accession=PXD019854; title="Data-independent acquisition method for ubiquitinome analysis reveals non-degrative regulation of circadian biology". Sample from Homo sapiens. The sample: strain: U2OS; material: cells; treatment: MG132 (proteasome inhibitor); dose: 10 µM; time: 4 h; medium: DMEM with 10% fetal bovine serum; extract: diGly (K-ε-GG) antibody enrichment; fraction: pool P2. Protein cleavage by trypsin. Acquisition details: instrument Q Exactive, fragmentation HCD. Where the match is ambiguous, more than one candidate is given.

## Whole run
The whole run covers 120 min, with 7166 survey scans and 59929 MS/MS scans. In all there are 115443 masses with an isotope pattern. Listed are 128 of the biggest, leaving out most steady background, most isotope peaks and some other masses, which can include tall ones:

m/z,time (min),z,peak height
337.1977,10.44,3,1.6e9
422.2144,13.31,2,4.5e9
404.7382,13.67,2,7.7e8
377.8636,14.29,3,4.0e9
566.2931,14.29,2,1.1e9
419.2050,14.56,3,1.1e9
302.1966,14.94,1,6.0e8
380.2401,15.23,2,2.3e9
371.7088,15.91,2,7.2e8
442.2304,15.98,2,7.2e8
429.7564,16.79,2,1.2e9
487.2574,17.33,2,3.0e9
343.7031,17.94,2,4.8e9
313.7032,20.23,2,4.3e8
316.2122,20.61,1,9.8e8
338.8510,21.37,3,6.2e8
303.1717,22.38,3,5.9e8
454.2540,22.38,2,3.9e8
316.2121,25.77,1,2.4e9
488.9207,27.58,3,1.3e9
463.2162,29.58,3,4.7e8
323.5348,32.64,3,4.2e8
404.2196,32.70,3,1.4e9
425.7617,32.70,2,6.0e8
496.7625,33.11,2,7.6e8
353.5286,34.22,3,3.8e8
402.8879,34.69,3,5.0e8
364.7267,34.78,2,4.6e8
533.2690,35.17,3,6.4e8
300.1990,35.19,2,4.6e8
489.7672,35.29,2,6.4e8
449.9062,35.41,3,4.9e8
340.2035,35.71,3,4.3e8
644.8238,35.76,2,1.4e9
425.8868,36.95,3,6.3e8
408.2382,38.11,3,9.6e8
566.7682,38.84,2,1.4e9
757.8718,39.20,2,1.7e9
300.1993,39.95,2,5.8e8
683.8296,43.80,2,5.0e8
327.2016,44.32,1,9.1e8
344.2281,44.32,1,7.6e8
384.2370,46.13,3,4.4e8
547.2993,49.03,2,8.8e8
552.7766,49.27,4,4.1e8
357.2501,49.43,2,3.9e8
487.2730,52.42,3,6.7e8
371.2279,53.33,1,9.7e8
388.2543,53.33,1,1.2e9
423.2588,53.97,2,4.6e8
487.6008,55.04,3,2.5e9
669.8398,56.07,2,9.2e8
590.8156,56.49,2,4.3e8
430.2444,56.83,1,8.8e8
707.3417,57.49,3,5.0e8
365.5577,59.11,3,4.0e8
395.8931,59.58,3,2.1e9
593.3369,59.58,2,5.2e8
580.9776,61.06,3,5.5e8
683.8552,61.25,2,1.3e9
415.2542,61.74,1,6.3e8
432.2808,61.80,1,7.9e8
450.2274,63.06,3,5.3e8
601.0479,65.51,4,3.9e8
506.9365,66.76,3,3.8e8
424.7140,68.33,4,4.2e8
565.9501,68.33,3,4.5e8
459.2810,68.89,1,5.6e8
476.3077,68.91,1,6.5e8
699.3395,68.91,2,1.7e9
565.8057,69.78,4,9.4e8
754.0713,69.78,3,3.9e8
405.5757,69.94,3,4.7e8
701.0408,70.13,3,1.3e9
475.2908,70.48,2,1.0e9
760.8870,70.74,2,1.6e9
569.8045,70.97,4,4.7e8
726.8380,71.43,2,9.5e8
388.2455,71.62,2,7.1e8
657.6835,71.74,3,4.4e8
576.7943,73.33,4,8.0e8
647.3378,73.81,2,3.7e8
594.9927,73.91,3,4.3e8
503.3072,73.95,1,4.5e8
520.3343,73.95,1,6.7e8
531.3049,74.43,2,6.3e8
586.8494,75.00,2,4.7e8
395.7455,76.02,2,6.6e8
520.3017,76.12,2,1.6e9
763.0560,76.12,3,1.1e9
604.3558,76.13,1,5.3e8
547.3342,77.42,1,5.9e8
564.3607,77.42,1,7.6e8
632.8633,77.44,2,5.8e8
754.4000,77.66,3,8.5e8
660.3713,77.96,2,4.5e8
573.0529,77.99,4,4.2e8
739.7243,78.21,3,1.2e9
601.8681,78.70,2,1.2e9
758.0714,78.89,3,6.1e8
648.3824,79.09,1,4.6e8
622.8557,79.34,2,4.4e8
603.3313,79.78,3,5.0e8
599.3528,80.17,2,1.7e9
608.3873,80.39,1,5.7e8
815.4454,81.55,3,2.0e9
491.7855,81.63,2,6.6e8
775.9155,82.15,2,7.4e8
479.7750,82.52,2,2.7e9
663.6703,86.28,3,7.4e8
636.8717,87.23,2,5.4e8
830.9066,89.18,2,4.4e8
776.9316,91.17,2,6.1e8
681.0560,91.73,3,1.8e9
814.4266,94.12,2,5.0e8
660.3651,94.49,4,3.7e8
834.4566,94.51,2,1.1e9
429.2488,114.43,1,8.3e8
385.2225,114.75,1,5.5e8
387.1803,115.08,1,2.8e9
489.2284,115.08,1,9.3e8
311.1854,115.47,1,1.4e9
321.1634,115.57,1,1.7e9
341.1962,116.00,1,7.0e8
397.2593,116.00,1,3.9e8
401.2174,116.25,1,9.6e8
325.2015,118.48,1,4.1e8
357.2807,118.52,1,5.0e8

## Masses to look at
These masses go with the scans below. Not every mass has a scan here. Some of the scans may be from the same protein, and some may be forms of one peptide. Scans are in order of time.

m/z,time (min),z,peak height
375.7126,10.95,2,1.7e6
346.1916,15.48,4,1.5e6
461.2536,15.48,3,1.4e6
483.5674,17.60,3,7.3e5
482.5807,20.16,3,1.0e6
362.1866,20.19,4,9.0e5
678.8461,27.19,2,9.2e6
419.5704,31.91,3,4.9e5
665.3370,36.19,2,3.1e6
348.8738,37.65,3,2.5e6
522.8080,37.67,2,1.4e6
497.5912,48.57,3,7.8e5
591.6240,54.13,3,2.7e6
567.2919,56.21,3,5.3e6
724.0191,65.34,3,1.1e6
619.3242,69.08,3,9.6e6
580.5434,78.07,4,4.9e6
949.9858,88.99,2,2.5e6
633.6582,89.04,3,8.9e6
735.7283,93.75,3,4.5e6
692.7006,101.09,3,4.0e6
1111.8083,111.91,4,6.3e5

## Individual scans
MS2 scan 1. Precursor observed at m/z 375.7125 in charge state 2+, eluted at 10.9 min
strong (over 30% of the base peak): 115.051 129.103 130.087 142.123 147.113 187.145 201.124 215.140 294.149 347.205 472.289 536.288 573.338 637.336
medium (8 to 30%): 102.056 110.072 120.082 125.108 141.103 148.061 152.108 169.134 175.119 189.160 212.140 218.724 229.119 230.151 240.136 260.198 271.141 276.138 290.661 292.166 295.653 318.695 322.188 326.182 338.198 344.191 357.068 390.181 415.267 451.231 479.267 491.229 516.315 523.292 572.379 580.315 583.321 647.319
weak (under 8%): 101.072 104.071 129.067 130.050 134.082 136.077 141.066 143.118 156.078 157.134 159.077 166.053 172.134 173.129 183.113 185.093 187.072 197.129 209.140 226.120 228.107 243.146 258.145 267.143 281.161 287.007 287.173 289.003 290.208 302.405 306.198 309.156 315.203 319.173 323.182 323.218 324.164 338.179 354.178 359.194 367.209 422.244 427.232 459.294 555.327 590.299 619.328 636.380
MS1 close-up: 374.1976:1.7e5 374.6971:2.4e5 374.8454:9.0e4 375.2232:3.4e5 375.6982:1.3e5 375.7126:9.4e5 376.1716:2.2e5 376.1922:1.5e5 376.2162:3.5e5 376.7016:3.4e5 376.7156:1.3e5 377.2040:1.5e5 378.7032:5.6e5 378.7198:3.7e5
Top hit: no confident match

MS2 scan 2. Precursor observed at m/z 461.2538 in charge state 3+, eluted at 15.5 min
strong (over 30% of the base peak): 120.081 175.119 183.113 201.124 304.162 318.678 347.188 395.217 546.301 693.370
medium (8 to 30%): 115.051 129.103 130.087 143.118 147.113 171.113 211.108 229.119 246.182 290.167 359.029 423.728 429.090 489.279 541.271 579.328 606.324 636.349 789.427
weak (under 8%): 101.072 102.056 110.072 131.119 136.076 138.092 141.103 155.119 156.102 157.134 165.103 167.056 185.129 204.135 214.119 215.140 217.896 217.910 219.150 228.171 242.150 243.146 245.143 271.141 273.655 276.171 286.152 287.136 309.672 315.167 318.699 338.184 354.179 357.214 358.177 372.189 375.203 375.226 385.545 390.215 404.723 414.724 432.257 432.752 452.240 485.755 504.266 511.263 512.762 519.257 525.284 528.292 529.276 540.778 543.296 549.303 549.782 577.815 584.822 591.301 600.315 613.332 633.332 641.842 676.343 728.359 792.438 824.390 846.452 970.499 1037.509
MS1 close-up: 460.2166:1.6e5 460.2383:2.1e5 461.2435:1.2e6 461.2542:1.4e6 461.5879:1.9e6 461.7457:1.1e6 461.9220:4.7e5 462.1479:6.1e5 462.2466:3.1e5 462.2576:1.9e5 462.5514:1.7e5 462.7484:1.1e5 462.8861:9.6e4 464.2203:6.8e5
Top hit: VALQK[GG]HSEEVK
Reliability: 0.90
From: Centrosomal protein of 85 kDa (CEP85, Q6P2H3)
Fragment assignments: {"147.113": "y1", "246.182": "y2", "375.226": "y3", "504.266": "y4", "591.301": "y5", "728.359": "y6", "970.499": "y7", "485.755": "y7²⁺", "549.782": "y8²⁺", "606.324": "y9²⁺", "641.842": "y10²⁺", "171.113": "b2", "129.103": "y1-H2O", "130.087": "y1-NH3", "228.171": "y2-H2O", "357.214": "y3-H2O", "540.778": "y8-H2O²⁺", "541.271": "y8-NH3²⁺", "633.332": "y10-NH3²⁺", "318.699": "b5-H2O²⁺", "143.118": "a2", "101.072": "immonium Q", "102.056": "immonium E", "110.072": "immonium H"}

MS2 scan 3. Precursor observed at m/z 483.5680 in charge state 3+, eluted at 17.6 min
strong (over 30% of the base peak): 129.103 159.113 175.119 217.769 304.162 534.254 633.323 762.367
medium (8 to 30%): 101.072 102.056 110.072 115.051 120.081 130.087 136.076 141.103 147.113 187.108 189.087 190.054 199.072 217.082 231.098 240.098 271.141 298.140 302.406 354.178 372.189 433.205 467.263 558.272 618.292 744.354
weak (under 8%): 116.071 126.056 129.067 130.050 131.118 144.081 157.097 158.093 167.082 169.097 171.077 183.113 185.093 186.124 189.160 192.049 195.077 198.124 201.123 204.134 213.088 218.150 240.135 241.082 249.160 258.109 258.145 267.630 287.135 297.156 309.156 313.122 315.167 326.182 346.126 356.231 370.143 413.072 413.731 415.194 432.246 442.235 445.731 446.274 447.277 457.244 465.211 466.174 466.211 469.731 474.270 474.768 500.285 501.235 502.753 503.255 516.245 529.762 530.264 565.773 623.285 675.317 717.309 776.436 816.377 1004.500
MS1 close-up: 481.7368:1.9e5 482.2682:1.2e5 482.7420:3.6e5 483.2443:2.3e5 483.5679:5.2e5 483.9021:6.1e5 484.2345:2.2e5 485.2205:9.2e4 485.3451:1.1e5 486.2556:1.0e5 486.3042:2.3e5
Top hit: VSEEK[GG]EVTEER
Reliability: 0.99
From: Protein hinderin (KIAA1328, Q86T90)
Fragment assignments: {"175.119": "y1", "304.162": "y2", "433.205": "y3", "534.254": "y4", "267.630": "y4²⁺", "633.323": "y5", "762.367": "y6", "1004.500": "y7", "502.753": "y7²⁺", "675.317": "y10²⁺", "187.108": "b2", "816.377": "b6", "158.093": "y1-NH3", "287.135": "y2-NH3", "415.194": "y3-H2O", "516.245": "y4-H2O", "744.354": "y6-H2O", "558.272": "y8-H2O²⁺", "623.285": "y9-NH3²⁺", "169.097": "b2-H2O", "298.140": "b3-H2O", "159.113": "a2", "346.126": "int(SEE)", "501.235": "int(EEK[GG])", "102.056": "immonium E"}

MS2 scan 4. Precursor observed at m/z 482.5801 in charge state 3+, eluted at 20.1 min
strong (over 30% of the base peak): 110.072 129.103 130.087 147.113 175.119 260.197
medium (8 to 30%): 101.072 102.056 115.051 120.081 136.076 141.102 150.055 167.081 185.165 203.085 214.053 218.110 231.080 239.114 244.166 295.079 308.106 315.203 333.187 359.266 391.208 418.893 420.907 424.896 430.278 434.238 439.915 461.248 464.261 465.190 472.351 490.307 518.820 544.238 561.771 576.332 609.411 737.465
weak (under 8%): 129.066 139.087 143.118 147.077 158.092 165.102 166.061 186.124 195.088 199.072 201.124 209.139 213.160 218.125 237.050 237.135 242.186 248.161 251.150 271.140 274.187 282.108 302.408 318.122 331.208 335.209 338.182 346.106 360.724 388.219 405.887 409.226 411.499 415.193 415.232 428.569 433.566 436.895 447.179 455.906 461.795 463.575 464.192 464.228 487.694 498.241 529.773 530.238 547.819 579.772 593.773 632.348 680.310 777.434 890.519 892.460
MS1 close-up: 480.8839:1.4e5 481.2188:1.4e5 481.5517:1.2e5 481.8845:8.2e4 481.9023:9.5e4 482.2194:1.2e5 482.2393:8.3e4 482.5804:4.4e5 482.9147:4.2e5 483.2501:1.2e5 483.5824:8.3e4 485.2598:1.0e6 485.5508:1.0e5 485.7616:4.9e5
Top hit: M[Oxidation]M[Oxidation]DGK[GG]QHIVLK
Reliability: 0.99
From: Zinc finger protein 518A (ZNF518A, Q6AHZ1)
Fragment assignments: {"147.113": "y1", "260.197": "y2", "359.266": "y3", "472.351": "y4", "609.411": "y5", "737.465": "y6", "490.307": "y7²⁺", "518.820": "y8²⁺", "576.332": "y9²⁺", "433.566": "y10³⁺", "295.079": "b2", "487.694": "b7²⁺", "544.238": "b8²⁺", "593.773": "b9²⁺", "129.103": "y1-H2O", "130.087": "y1-NH3", "242.186": "y2-H2O", "360.724": "y6-NH3²⁺", "231.080": "b2-CH4SO", "346.106": "b3-CH4SO", "461.248": "parent-CH4SO³⁺", "415.193": "int(DGK[GG])", "101.072": "immonium Q", "110.072": "immonium H"}

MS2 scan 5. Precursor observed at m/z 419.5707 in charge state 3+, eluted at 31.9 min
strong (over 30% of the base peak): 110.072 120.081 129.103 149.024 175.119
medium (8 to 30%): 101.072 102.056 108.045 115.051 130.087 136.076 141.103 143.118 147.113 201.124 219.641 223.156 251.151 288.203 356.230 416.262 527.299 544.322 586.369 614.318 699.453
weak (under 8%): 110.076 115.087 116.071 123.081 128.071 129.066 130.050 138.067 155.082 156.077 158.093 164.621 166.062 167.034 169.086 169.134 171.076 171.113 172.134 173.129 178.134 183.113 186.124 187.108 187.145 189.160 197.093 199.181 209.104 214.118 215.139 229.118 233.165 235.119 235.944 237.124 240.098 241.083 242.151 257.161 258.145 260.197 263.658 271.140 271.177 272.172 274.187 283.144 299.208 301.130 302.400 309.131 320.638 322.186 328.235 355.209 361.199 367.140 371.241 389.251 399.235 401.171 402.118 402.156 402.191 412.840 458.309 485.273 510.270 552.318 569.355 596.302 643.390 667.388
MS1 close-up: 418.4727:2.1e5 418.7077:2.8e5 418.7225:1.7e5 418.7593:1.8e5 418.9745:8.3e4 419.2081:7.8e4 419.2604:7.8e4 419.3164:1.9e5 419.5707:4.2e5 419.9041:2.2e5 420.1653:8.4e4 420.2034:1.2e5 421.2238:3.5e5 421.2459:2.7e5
Top hit: K[GG]LEEVQQLR
Reliability: 0.99
From: Centrosomal protein of 85 kDa (CEP85, Q6P2H3)
Fragment assignments: {"175.119": "y1", "288.203": "y2", "416.262": "y3", "544.322": "y4", "643.390": "y5", "356.230": "b2", "485.273": "b3", "614.318": "b4", "158.093": "y1-NH3", "271.177": "y2-NH3", "399.235": "y3-NH3", "527.299": "y4-NH3", "596.302": "b4-H2O", "328.235": "a2", "101.072": "immonium Q", "102.056": "immonium E"}

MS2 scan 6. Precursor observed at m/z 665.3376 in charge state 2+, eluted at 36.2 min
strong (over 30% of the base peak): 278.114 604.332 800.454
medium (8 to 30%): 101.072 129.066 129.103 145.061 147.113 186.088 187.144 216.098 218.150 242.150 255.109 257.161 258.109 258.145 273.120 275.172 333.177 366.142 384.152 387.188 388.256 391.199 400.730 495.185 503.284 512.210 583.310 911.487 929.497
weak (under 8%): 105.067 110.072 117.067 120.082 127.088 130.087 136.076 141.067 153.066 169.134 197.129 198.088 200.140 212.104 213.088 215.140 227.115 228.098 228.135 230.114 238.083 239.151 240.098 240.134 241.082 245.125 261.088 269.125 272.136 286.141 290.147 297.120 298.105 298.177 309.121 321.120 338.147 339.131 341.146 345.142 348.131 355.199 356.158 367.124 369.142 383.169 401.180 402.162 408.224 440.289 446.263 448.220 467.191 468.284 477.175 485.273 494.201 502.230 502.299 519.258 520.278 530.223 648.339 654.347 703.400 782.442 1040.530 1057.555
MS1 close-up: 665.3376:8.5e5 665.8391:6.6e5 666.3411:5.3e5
Top hit: QGSEELPK[GG]EAK
Reliability: 0.55
Alternatives: none of these - 0.45
From: Ciliary microtubule inner protein 2B (CIMIP2B, A8MTA8), if the peptide is right
Fragment assignments: {"147.113": "y1", "218.150": "y2", "1057.555": "y8", "186.088": "b2", "273.120": "b3", "402.162": "b4", "129.103": "y1-H2O", "130.087": "y1-NH3", "200.140": "y2-H2O", "782.442": "y6-NH3", "911.487": "y7-NH3", "1040.530": "y8-NH3", "520.278": "y8-H2O²⁺", "255.109": "b3-H2O", "384.152": "b4-H2O", "101.072": "a1", "245.125": "a3"}

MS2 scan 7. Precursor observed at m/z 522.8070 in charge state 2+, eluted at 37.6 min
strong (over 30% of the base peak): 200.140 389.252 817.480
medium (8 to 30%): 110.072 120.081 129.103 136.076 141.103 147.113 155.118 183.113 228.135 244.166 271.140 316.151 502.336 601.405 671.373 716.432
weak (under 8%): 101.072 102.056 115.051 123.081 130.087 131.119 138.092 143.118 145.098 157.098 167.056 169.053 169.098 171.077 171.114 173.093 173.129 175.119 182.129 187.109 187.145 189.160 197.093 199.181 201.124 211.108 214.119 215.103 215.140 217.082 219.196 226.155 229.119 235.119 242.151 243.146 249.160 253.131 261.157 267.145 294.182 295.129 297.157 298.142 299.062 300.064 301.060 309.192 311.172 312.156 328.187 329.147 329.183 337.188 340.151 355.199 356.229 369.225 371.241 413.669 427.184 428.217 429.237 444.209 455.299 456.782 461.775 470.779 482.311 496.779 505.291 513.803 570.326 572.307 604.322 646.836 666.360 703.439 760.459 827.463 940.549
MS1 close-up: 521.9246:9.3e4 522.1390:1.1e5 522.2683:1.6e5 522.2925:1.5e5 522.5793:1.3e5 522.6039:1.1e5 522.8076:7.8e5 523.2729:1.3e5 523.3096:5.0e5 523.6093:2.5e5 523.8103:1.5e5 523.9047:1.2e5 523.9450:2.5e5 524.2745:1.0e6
Top hit: NLTDVIK[GG]K
Reliability: 0.99
From: Tudor domain-containing protein 7 (TDRD7, Q8NHU6)
Fragment assignments: {"147.113": "y1", "389.252": "y2", "502.336": "y3", "601.405": "y4", "716.432": "y5", "817.480": "y6", "228.135": "b2", "329.183": "b3", "444.209": "b4", "129.103": "y1-H2O", "130.087": "y1-NH3", "371.241": "y2-H2O", "456.782": "y7-H2O²⁺", "211.108": "b2-NH3", "311.172": "b3-H2O", "312.156": "b3-NH3", "427.184": "b4-NH3", "200.140": "a2", "513.803": "parent-H2O²⁺", "187.109": "int(DV-CO)", "187.145": "int(LT-CO)", "215.103": "int(DV)", "215.140": "int(LT)", "217.082": "int(TD)", "298.142": "int(TDV-H2O)", "316.151": "int(TDV)", "328.187": "int(DVI)", "356.229": "int(IK[GG])", "429.237": "int(LTDV)", "455.299": "int(VIK[GG])", "570.326": "int(DVIK[GG])"}

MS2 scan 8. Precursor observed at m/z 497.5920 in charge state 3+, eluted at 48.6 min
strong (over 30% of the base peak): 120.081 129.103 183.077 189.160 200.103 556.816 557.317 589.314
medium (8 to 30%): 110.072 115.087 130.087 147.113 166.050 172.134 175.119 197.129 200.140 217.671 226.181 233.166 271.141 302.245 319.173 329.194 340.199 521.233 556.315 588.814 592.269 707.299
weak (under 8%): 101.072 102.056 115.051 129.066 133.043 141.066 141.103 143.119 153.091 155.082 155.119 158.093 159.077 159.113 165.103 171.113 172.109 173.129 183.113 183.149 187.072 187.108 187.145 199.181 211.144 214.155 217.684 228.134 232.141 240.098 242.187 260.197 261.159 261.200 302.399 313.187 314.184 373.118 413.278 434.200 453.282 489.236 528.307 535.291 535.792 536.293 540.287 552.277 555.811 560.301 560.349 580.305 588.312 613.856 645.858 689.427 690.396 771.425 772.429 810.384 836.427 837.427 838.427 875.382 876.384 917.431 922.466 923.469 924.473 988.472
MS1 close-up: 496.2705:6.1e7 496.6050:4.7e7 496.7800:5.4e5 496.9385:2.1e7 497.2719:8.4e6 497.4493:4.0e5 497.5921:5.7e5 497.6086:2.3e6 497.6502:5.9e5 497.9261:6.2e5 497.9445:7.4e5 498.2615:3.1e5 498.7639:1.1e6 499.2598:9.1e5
Top hit: FLK[GG]APLDASDSGR
Reliability: 0.99
From: Bromodomain adjacent to zinc finger domain protein 1A (BAZ1A, Q9NRL2)
Fragment assignments: {"175.119": "y1", "232.141": "y2", "319.173": "y3", "434.200": "y4", "521.233": "y5", "592.269": "y6", "707.299": "y7", "917.431": "y9", "988.472": "y10", "261.159": "b2", "158.093": "y1-NH3", "233.166": "a2", "120.081": "immonium F"}

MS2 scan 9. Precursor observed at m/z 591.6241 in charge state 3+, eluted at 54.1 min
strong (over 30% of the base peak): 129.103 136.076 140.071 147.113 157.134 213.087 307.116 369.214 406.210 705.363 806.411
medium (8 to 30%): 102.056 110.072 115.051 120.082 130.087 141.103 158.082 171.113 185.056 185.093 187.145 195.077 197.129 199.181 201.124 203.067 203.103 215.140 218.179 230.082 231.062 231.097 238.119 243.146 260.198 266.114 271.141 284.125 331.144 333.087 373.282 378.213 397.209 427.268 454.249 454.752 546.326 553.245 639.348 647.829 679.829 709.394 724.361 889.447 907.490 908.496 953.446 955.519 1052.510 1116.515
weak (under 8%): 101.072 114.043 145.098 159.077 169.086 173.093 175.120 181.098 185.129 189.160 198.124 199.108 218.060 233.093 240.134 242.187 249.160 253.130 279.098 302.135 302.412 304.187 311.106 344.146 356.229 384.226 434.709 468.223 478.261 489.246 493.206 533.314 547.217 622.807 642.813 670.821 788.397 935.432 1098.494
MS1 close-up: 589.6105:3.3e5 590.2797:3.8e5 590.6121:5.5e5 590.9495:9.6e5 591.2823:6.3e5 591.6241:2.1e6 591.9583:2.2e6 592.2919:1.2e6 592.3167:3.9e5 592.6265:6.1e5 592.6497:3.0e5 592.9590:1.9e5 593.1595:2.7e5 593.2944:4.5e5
Top hit: ETAIK[GG]YM[Oxidation]TDGC[Carbamidomethyl]LLK
Reliability: 0.99
From: Probable ATP-dependent RNA helicase DHX40 (DHX40, Q8IX18)
Fragment assignments: {"147.113": "y1", "260.198": "y2", "373.282": "y3", "187.145": "y3²⁺", "533.314": "y4", "705.363": "y6", "806.411": "y7", "953.446": "y8", "1116.515": "y9", "679.829": "y10²⁺", "231.097": "b2", "302.135": "b3", "129.103": "y1-H2O", "130.087": "y1-NH3", "242.187": "y2-H2O", "788.397": "y7-H2O", "889.447": "y8-CH4SO", "935.432": "y8-H2O", "468.223": "y8-H2O²⁺", "1052.510": "y9-CH4SO", "1098.494": "y9-H2O", "647.829": "y10-CH4SO²⁺", "670.821": "y10-H2O²⁺", "213.087": "b2-H2O", "284.125": "b3-H2O", "397.209": "b4-H2O", "639.348": "b5-H2O", "102.056": "a1", "203.103": "a2", "331.144": "int(GC[Carbamidomethyl]L)", "333.087": "int(DGC[Carbamidomethyl])", "427.268": "int(AIK[GG])", "553.245": "int(K[GG]YM[Oxidation])", "136.076": "immonium Y"}

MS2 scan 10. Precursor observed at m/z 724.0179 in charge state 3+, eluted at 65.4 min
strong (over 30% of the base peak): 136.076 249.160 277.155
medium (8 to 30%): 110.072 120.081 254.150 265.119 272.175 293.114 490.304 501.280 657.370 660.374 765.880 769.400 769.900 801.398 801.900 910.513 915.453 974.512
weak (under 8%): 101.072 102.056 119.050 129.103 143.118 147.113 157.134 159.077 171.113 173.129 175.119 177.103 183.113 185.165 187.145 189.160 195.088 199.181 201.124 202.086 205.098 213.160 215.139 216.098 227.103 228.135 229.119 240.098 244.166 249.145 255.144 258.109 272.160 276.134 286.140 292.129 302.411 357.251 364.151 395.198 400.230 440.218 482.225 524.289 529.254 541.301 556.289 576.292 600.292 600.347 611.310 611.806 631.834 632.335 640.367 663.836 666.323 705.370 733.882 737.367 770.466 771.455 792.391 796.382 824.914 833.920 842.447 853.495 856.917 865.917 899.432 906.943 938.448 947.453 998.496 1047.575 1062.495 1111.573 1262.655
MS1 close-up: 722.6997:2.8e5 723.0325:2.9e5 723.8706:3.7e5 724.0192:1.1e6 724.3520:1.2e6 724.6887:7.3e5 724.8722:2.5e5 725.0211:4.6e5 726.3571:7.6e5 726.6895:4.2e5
Top hit: YLYEAGFSQHGM[Oxidation]IGVTQPR
Reliability: 0.99
From: Probable ATP-dependent RNA helicase DHX40 (DHX40, Q8IX18)
Fragment assignments: {"175.119": "y1", "272.175": "y2", "400.230": "y3", "501.280": "y4", "600.347": "y5", "657.370": "y6", "974.512": "y9", "1111.573": "y10", "556.289": "y10²⁺", "663.836": "y12²⁺", "737.367": "y13²⁺", "765.880": "y14²⁺", "801.398": "y15²⁺", "865.917": "y16²⁺", "947.453": "y17²⁺", "277.155": "b2", "440.218": "b3", "255.144": "y2-NH3", "853.495": "y8-CH4SO", "910.513": "y9-CH4SO", "1047.575": "y10-CH4SO", "524.289": "y10-CH4SO²⁺", "611.310": "y11-H2O²⁺", "611.806": "y11-NH3²⁺", "1262.655": "y12-CH4SO", "631.834": "y12-CH4SO²⁺", "705.370": "y13-CH4SO²⁺", "733.882": "y14-CH4SO²⁺", "769.400": "y15-CH4SO²⁺", "792.391": "y15-H2O²⁺", "833.920": "y16-CH4SO²⁺", "856.917": "y16-H2O²⁺", "915.453": "y17-CH4SO²⁺", "938.448": "y17-H2O²⁺", "249.160": "a2", "143.118": "int(IG-CO)", "171.113": "int(IG)", "173.129": "int(VT-CO)", "177.103": "int(GF-CO)", "183.113": "int(VT-H2O)", "195.088": "int(HG)", "201.124": "int(VT)", "205.098": "int(GF)", "216.098": "int(SQ)", "240.098": "int(EAG-H2O)", "258.109": "int(EAG)", "265.119": "int(YE-CO)", "276.134": "int(AGF)", "292.129": "int(GFS)", "293.114": "int(YE)", "364.151": "int(YEA)", "101.072": "immonium Q", "102.056": "immonium E", "110.072": "immonium H", "120.081": "immonium F", "136.076": "immonium Y", "632.335": "y12-CH4SO²⁺+i", "769.900": "y15-CH4SO²⁺+i", "801.900": "y15²⁺+i"}

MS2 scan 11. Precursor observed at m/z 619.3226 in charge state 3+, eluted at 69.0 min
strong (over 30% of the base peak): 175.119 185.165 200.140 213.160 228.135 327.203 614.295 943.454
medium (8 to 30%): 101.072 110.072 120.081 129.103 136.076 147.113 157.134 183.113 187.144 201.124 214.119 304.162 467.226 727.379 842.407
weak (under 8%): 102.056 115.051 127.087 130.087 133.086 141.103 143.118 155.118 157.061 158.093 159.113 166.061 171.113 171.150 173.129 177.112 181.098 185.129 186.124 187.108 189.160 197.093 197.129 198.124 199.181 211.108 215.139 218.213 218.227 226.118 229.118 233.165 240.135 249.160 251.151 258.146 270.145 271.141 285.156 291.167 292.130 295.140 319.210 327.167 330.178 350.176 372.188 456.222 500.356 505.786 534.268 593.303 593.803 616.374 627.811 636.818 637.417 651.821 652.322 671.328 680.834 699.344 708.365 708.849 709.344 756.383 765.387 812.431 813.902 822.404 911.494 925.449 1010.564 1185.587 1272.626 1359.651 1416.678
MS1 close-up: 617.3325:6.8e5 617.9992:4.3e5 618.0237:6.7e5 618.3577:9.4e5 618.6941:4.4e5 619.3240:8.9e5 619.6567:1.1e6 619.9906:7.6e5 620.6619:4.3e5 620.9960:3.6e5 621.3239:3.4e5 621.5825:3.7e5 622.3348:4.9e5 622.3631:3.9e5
Top hit: IVNLGSSK[GG]TDLFYER
Reliability: 0.99
From: PHD finger-like domain-containing protein 5A (PHF5A, Q7RTV0)
Fragment assignments: {"175.119": "y1", "304.162": "y2", "467.226": "y3", "614.295": "y4", "727.379": "y5", "842.407": "y6", "943.454": "y7", "1185.587": "y8", "593.303": "y8²⁺", "1272.626": "y9", "636.818": "y9²⁺", "1359.651": "y10", "1416.678": "y11", "708.849": "y11²⁺", "765.387": "y12²⁺", "822.404": "y13²⁺", "213.160": "b2", "327.203": "b3", "158.093": "y1-NH3", "925.449": "y7-H2O", "627.811": "y9-H2O²⁺", "671.328": "y10-H2O²⁺", "756.383": "y12-H2O²⁺", "185.165": "a2", "143.118": "int(LG-CO)", "171.113": "int(LG)", "186.124": "int(VN-CO)", "200.140": "int(NL-CO)", "201.124": "int(DL-CO)", "214.119": "int(VN)", "228.135": "int(NL)", "229.118": "int(DL)", "240.135": "int(LGS-H2O)", "258.146": "int(LGS)", "285.156": "int(NLG)", "330.178": "int(SK[GG])", "372.188": "int(NLGS)", "102.056": "immonium E", "120.081": "immonium F", "136.076": "immonium Y", "593.803": "y8²⁺+i", "709.344": "y11²⁺+i"}

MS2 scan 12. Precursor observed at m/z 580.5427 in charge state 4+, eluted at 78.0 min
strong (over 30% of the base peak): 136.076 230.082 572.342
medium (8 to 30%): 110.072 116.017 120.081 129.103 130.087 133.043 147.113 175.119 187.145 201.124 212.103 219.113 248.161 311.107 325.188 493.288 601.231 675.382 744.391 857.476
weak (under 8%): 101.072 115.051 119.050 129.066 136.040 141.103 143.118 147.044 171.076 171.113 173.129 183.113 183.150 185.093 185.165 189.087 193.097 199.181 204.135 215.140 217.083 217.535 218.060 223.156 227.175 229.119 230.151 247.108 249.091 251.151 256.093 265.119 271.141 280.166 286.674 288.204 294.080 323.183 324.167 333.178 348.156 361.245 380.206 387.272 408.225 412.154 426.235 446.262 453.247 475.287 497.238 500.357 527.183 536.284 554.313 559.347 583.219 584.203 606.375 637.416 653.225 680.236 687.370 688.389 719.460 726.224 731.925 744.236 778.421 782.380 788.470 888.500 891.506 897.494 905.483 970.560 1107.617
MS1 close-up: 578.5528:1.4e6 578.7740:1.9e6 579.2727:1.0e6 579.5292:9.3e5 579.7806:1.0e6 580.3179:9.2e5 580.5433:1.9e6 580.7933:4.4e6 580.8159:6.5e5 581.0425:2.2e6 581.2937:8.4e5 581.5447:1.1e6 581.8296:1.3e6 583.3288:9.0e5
Top hit: YM[Oxidation]TDGC[Carbamidomethyl]LLK[GG]HILGDPNLTK
Reliability: 0.99
From: Probable ATP-dependent RNA helicase DHX40 (DHX40, Q8IX18)
Fragment assignments: {"147.113": "y1", "248.161": "y2", "361.245": "y3", "475.287": "y4", "572.342": "y5", "286.674": "y5²⁺", "687.370": "y6", "744.391": "y7", "857.476": "y8", "970.560": "y9", "1107.617": "y10", "554.313": "y10²⁺", "675.382": "y11²⁺", "731.925": "y12²⁺", "788.470": "y13²⁺", "311.107": "b2", "412.154": "b3", "527.183": "b4", "584.203": "b5", "744.236": "b6", "129.103": "y1-H2O", "130.087": "y1-NH3", "230.151": "y2-H2O", "247.108": "b2-CH4SO", "348.156": "b3-CH4SO", "680.236": "b6-CH4SO", "726.224": "b6-H2O", "143.118": "int(LG-CO)", "171.113": "int(LG)", "187.145": "int(LT-CO)", "189.087": "int(TD-CO)", "199.181": "int(LL-CO)", "212.103": "int(PN)", "215.140": "int(LT)", "217.083": "int(TD)", "218.060": "int(GC[Carbamidomethyl])", "223.156": "int(HI-CO)", "227.175": "int(LL)", "249.091": "int(M[Oxidation]T)", "251.151": "int(HI)", "325.188": "int(PNL)", "380.206": "int(K[GG]H)", "426.235": "int(PNLT)", "493.288": "int(LK[GG]H)", "606.375": "int(LLK[GG]H)", "110.072": "immonium H", "133.043": "immonium C(cam)", "136.076": "immonium Y"}

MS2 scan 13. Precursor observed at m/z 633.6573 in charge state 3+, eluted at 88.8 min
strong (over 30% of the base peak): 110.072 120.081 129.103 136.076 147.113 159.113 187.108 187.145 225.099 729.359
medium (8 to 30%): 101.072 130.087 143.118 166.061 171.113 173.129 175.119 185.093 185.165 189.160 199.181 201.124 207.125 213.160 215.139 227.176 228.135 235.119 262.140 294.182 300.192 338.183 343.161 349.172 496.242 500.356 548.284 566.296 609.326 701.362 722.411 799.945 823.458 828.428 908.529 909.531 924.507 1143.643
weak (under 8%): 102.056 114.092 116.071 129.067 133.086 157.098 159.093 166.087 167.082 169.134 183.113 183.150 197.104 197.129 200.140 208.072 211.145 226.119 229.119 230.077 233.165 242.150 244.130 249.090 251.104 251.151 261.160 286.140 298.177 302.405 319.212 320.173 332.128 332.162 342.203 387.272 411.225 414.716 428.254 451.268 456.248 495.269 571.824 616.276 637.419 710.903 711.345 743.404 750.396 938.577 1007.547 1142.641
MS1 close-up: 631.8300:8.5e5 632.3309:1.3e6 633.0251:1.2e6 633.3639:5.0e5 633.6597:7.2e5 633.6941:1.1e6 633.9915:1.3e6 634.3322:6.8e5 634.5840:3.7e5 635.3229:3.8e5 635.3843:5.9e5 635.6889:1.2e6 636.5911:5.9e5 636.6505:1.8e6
Top hit: SHLLDYVM[Oxidation]TTLLFSDK
Reliability: 0.99
From: Pachytene checkpoint protein 2 homolog (TRIP13, Q15645)
Fragment assignments: {"147.113": "y1", "262.140": "y2", "349.172": "y3", "496.242": "y4", "609.326": "y5", "722.411": "y6", "823.458": "y7", "924.507": "y8", "225.099": "b2", "338.183": "b3", "451.268": "b4", "566.296": "b5", "729.359": "b6", "828.428": "b7", "414.716": "b7²⁺", "129.103": "y1-H2O", "130.087": "y1-NH3", "244.130": "y2-H2O", "166.087": "y3-H2O²⁺", "1007.547": "y9-CH4SO", "320.173": "b3-H2O", "548.284": "b5-H2O", "711.345": "b6-H2O", "197.104": "a2", "701.362": "a6", "342.203": "int(LLD)", "110.072": "immonium H", "120.081": "immonium F", "136.076": "immonium Y"}

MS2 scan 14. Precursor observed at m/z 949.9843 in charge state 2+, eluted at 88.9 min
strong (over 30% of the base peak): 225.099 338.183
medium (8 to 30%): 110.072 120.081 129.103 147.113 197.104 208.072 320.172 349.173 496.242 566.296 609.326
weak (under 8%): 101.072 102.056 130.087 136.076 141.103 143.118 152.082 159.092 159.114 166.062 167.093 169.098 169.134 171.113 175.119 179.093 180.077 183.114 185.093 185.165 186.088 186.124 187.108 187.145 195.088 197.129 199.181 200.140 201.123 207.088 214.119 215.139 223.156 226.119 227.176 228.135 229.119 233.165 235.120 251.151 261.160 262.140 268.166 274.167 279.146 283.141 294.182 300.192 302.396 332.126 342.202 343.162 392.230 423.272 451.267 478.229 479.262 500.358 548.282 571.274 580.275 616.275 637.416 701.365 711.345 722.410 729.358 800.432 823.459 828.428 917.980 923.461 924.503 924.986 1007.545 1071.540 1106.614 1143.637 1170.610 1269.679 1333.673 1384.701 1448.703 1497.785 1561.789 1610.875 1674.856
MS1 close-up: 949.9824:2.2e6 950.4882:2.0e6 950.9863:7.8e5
The same neutral mass as scan 13, in a different charge state and at about the same time. The peaks in common include that scan's y1, y2, y3, y4, y5, y6, y7 and y8.
Top hit: SHLLDYVM[Oxidation]TTLLFSDK
Reliability: 0.99
From: Pachytene checkpoint protein 2 homolog (TRIP13, Q15645)
Fragment assignments: {"147.113": "y1", "262.140": "y2", "349.173": "y3", "496.242": "y4", "609.326": "y5", "722.410": "y6", "823.459": "y7", "924.503": "y8", "1071.540": "y9", "1170.610": "y10", "1333.673": "y11", "1448.703": "y12", "1561.789": "y13", "1674.856": "y14", "225.099": "b2", "338.183": "b3", "451.267": "b4", "566.296": "b5", "729.358": "b6", "828.428": "b7", "129.103": "y1-H2O", "130.087": "y1-NH3", "478.229": "y4-H2O", "1007.545": "y9-CH4SO", "1106.614": "y10-CH4SO", "1269.679": "y11-CH4SO", "1384.701": "y12-CH4SO", "1497.785": "y13-CH4SO", "1610.875": "y14-CH4SO", "207.088": "b2-H2O", "320.172": "b3-H2O", "548.282": "b5-H2O", "711.345": "b6-H2O", "580.275": "b10-H2O²⁺", "197.104": "a2", "423.272": "a4", "701.365": "a6", "800.432": "a7", "917.980": "parent-CH4SO²⁺", "187.145": "int(TL-CO)", "197.129": "int(TL-H2O)", "199.181": "int(LL-CO)", "201.123": "int(LD-CO)", "215.139": "int(TL)", "223.156": "int(HL-CO)", "227.176": "int(LL)", "229.119": "int(LD)", "233.165": "int(LF-CO)", "251.151": "int(HL)", "261.160": "int(LF)", "342.202": "int(LLD)", "479.262": "int(HLLD)", "110.072": "immonium H", "120.081": "immonium F", "136.076": "immonium Y"}

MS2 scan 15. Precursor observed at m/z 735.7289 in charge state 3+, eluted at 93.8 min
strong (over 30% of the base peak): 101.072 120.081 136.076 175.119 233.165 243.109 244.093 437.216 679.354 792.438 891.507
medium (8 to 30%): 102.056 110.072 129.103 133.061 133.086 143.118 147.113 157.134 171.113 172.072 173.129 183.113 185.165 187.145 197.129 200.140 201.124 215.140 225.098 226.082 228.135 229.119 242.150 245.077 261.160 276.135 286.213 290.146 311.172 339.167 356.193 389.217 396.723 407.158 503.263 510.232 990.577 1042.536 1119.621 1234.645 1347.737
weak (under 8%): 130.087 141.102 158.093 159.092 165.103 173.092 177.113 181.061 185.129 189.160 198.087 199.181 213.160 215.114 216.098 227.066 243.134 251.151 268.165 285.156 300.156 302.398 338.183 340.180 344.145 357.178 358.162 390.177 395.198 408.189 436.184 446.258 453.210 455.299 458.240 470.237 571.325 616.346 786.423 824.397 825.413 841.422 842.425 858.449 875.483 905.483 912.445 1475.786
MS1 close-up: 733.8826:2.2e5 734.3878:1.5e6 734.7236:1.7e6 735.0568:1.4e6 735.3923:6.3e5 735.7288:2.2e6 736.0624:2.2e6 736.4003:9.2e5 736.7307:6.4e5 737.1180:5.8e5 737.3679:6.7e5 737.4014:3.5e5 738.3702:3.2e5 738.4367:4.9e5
Top hit: IFQNLNGALDEVVLK[GG]FDR
Reliability: 0.99
From: Multifunctional procollagen lysine hydroxylase and glycosyltransferase LH3 (PLOD3, O60568)
Fragment assignments: {"175.119": "y1", "290.146": "y2", "437.216": "y3", "679.354": "y4", "340.180": "y4²⁺", "792.438": "y5", "396.723": "y5²⁺", "891.507": "y6", "446.258": "y6²⁺", "990.577": "y7", "1119.621": "y8", "1234.645": "y9", "1347.737": "y10", "1475.786": "y12", "261.160": "b2", "389.217": "b3", "503.263": "b4", "616.346": "b5", "858.449": "b8", "158.093": "y1-NH3", "841.422": "b8-NH3", "233.165": "a2", "157.134": "int(AL-CO)", "172.072": "int(NG)", "185.129": "int(AL)", "185.165": "int(VL-CO)", "200.140": "int(NL-CO)", "201.124": "int(LD-CO)", "213.160": "int(VL)", "215.114": "int(QN-CO)", "227.066": "int(DE-H2O)", "228.135": "int(NL)", "229.119": "int(LD)", "242.150": "int(GAL)", "243.109": "int(QN)", "245.077": "int(DE)", "276.135": "int(FQ)", "285.156": "int(LNG)", "300.156": "int(ALD)", "344.145": "int(DEV)", "356.193": "int(QNL)", "357.178": "int(GALD)", "358.162": "int(LDE)", "390.177": "int(FQN)", "455.299": "int(VLK[GG])", "470.237": "int(QNLN)", "101.072": "immonium Q", "102.056": "immonium E", "120.081": "immonium F"}

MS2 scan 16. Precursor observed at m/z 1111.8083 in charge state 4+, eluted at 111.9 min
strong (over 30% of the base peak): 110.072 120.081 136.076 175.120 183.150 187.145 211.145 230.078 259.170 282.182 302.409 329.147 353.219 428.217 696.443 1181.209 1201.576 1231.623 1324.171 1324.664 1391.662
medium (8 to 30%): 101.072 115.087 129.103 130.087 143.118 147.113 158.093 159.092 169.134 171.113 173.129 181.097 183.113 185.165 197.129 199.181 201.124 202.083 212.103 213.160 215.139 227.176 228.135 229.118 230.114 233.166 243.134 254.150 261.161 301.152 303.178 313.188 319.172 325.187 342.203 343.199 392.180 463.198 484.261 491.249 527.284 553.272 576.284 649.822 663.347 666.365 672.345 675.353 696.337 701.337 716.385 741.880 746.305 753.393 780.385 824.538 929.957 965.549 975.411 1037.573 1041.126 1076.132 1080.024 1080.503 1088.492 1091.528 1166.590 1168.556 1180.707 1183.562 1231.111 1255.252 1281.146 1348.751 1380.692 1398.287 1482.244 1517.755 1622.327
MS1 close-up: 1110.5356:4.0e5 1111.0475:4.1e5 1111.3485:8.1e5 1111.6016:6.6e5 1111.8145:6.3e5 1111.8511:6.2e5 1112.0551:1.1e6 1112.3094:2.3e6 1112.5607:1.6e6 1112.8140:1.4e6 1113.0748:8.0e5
Top hit: AASLDC[Carbamidomethyl]EDLLLPIAAMLSVENVFIRPVDPEYQK[GG]EAEQR
Reliability: 0.90
From: Probable ATP-dependent RNA helicase DHX40 (DHX40, Q8IX18)
Fragment assignments: {"175.120": "y1", "303.178": "y2", "1391.662": "y10", "696.337": "y10²⁺", "929.957": "y14²⁺", "1166.590": "y18²⁺", "1231.111": "y19²⁺", "1324.171": "y21²⁺", "1380.692": "y22²⁺", "1622.327": "y27²⁺", "230.114": "b3", "343.199": "b4", "975.411": "b9", "1088.492": "b10", "1201.576": "b11", "158.093": "y1-NH3", "212.103": "b3-H2O", "325.187": "b4-H2O", "1183.562": "b11-H2O", "115.087": "a2", "282.182": "int(PIA)", "329.147": "int(AEQ)", "342.203": "int(DLL)", "353.219": "int(PIAA)", "484.261": "int(PIAAM)", "101.072": "immonium Q", "120.081": "immonium F", "136.076": "immonium Y", "1231.623": "y19²⁺+i", "1324.664": "y21²⁺+i"}

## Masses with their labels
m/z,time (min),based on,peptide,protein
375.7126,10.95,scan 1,unknown,-
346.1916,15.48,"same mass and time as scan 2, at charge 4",VALQK[GG]HSEEVK,CEP85
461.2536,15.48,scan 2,VALQK[GG]HSEEVK,CEP85
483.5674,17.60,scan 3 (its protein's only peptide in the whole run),VSEEK[GG]EVTEER,KIAA1328 (rests on one peptide)
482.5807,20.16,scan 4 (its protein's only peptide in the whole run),M[Oxidation]M[Oxidation]DGK[GG]QHIVLK,ZNF518A (rests on one peptide)
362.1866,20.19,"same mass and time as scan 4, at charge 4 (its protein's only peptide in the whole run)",M[Oxidation]M[Oxidation]DGK[GG]QHIVLK,ZNF518A (rests on one peptide)
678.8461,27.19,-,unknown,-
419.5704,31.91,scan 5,K[GG]LEEVQQLR,CEP85
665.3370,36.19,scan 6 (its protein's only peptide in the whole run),QGSEELPK[GG]EAK (uncertain),"CIMIP2B, if the peptide is right (rests on one peptide)"
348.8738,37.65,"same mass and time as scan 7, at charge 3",NLTDVIK[GG]K,TDRD7
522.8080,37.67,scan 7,NLTDVIK[GG]K,TDRD7
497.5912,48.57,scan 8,FLK[GG]APLDASDSGR,BAZ1A
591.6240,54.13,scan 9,ETAIK[GG]YM[Oxidation]TDGC[Carbamidomethyl]LLK,DHX40
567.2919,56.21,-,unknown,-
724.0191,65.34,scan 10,YLYEAGFSQHGM[Oxidation]IGVTQPR,DHX40
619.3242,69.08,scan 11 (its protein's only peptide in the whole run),IVNLGSSK[GG]TDLFYER,PHF5A (rests on one peptide)
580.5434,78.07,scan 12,YM[Oxidation]TDGC[Carbamidomethyl]LLK[GG]HILGDPNLTK,DHX40
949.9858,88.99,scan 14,SHLLDYVM[Oxidation]TTLLFSDK,TRIP13
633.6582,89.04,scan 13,SHLLDYVM[Oxidation]TTLLFSDK,TRIP13
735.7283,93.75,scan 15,IFQNLNGALDEVVLK[GG]FDR,PLOD3
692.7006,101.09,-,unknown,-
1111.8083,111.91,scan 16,AASLDC[Carbamidomethyl]EDLLLPIAAMLSVENVFIRPVDPEYQK[GG]EAEQR,DHX40

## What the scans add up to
- Scans 2 and 5: 2 peptides of Centrosomal protein of 85 kDa (CEP85, Q6P2H3). These scans cover residues 432-442 and 729-737 of its 762 residues.
- Scans 9, 10, 12 and 16: 4 peptides of Probable ATP-dependent RNA helicase DHX40 (DHX40, Q8IX18). These scans cover residues 89-107, 143-166 and 502-539 of its 779 residues.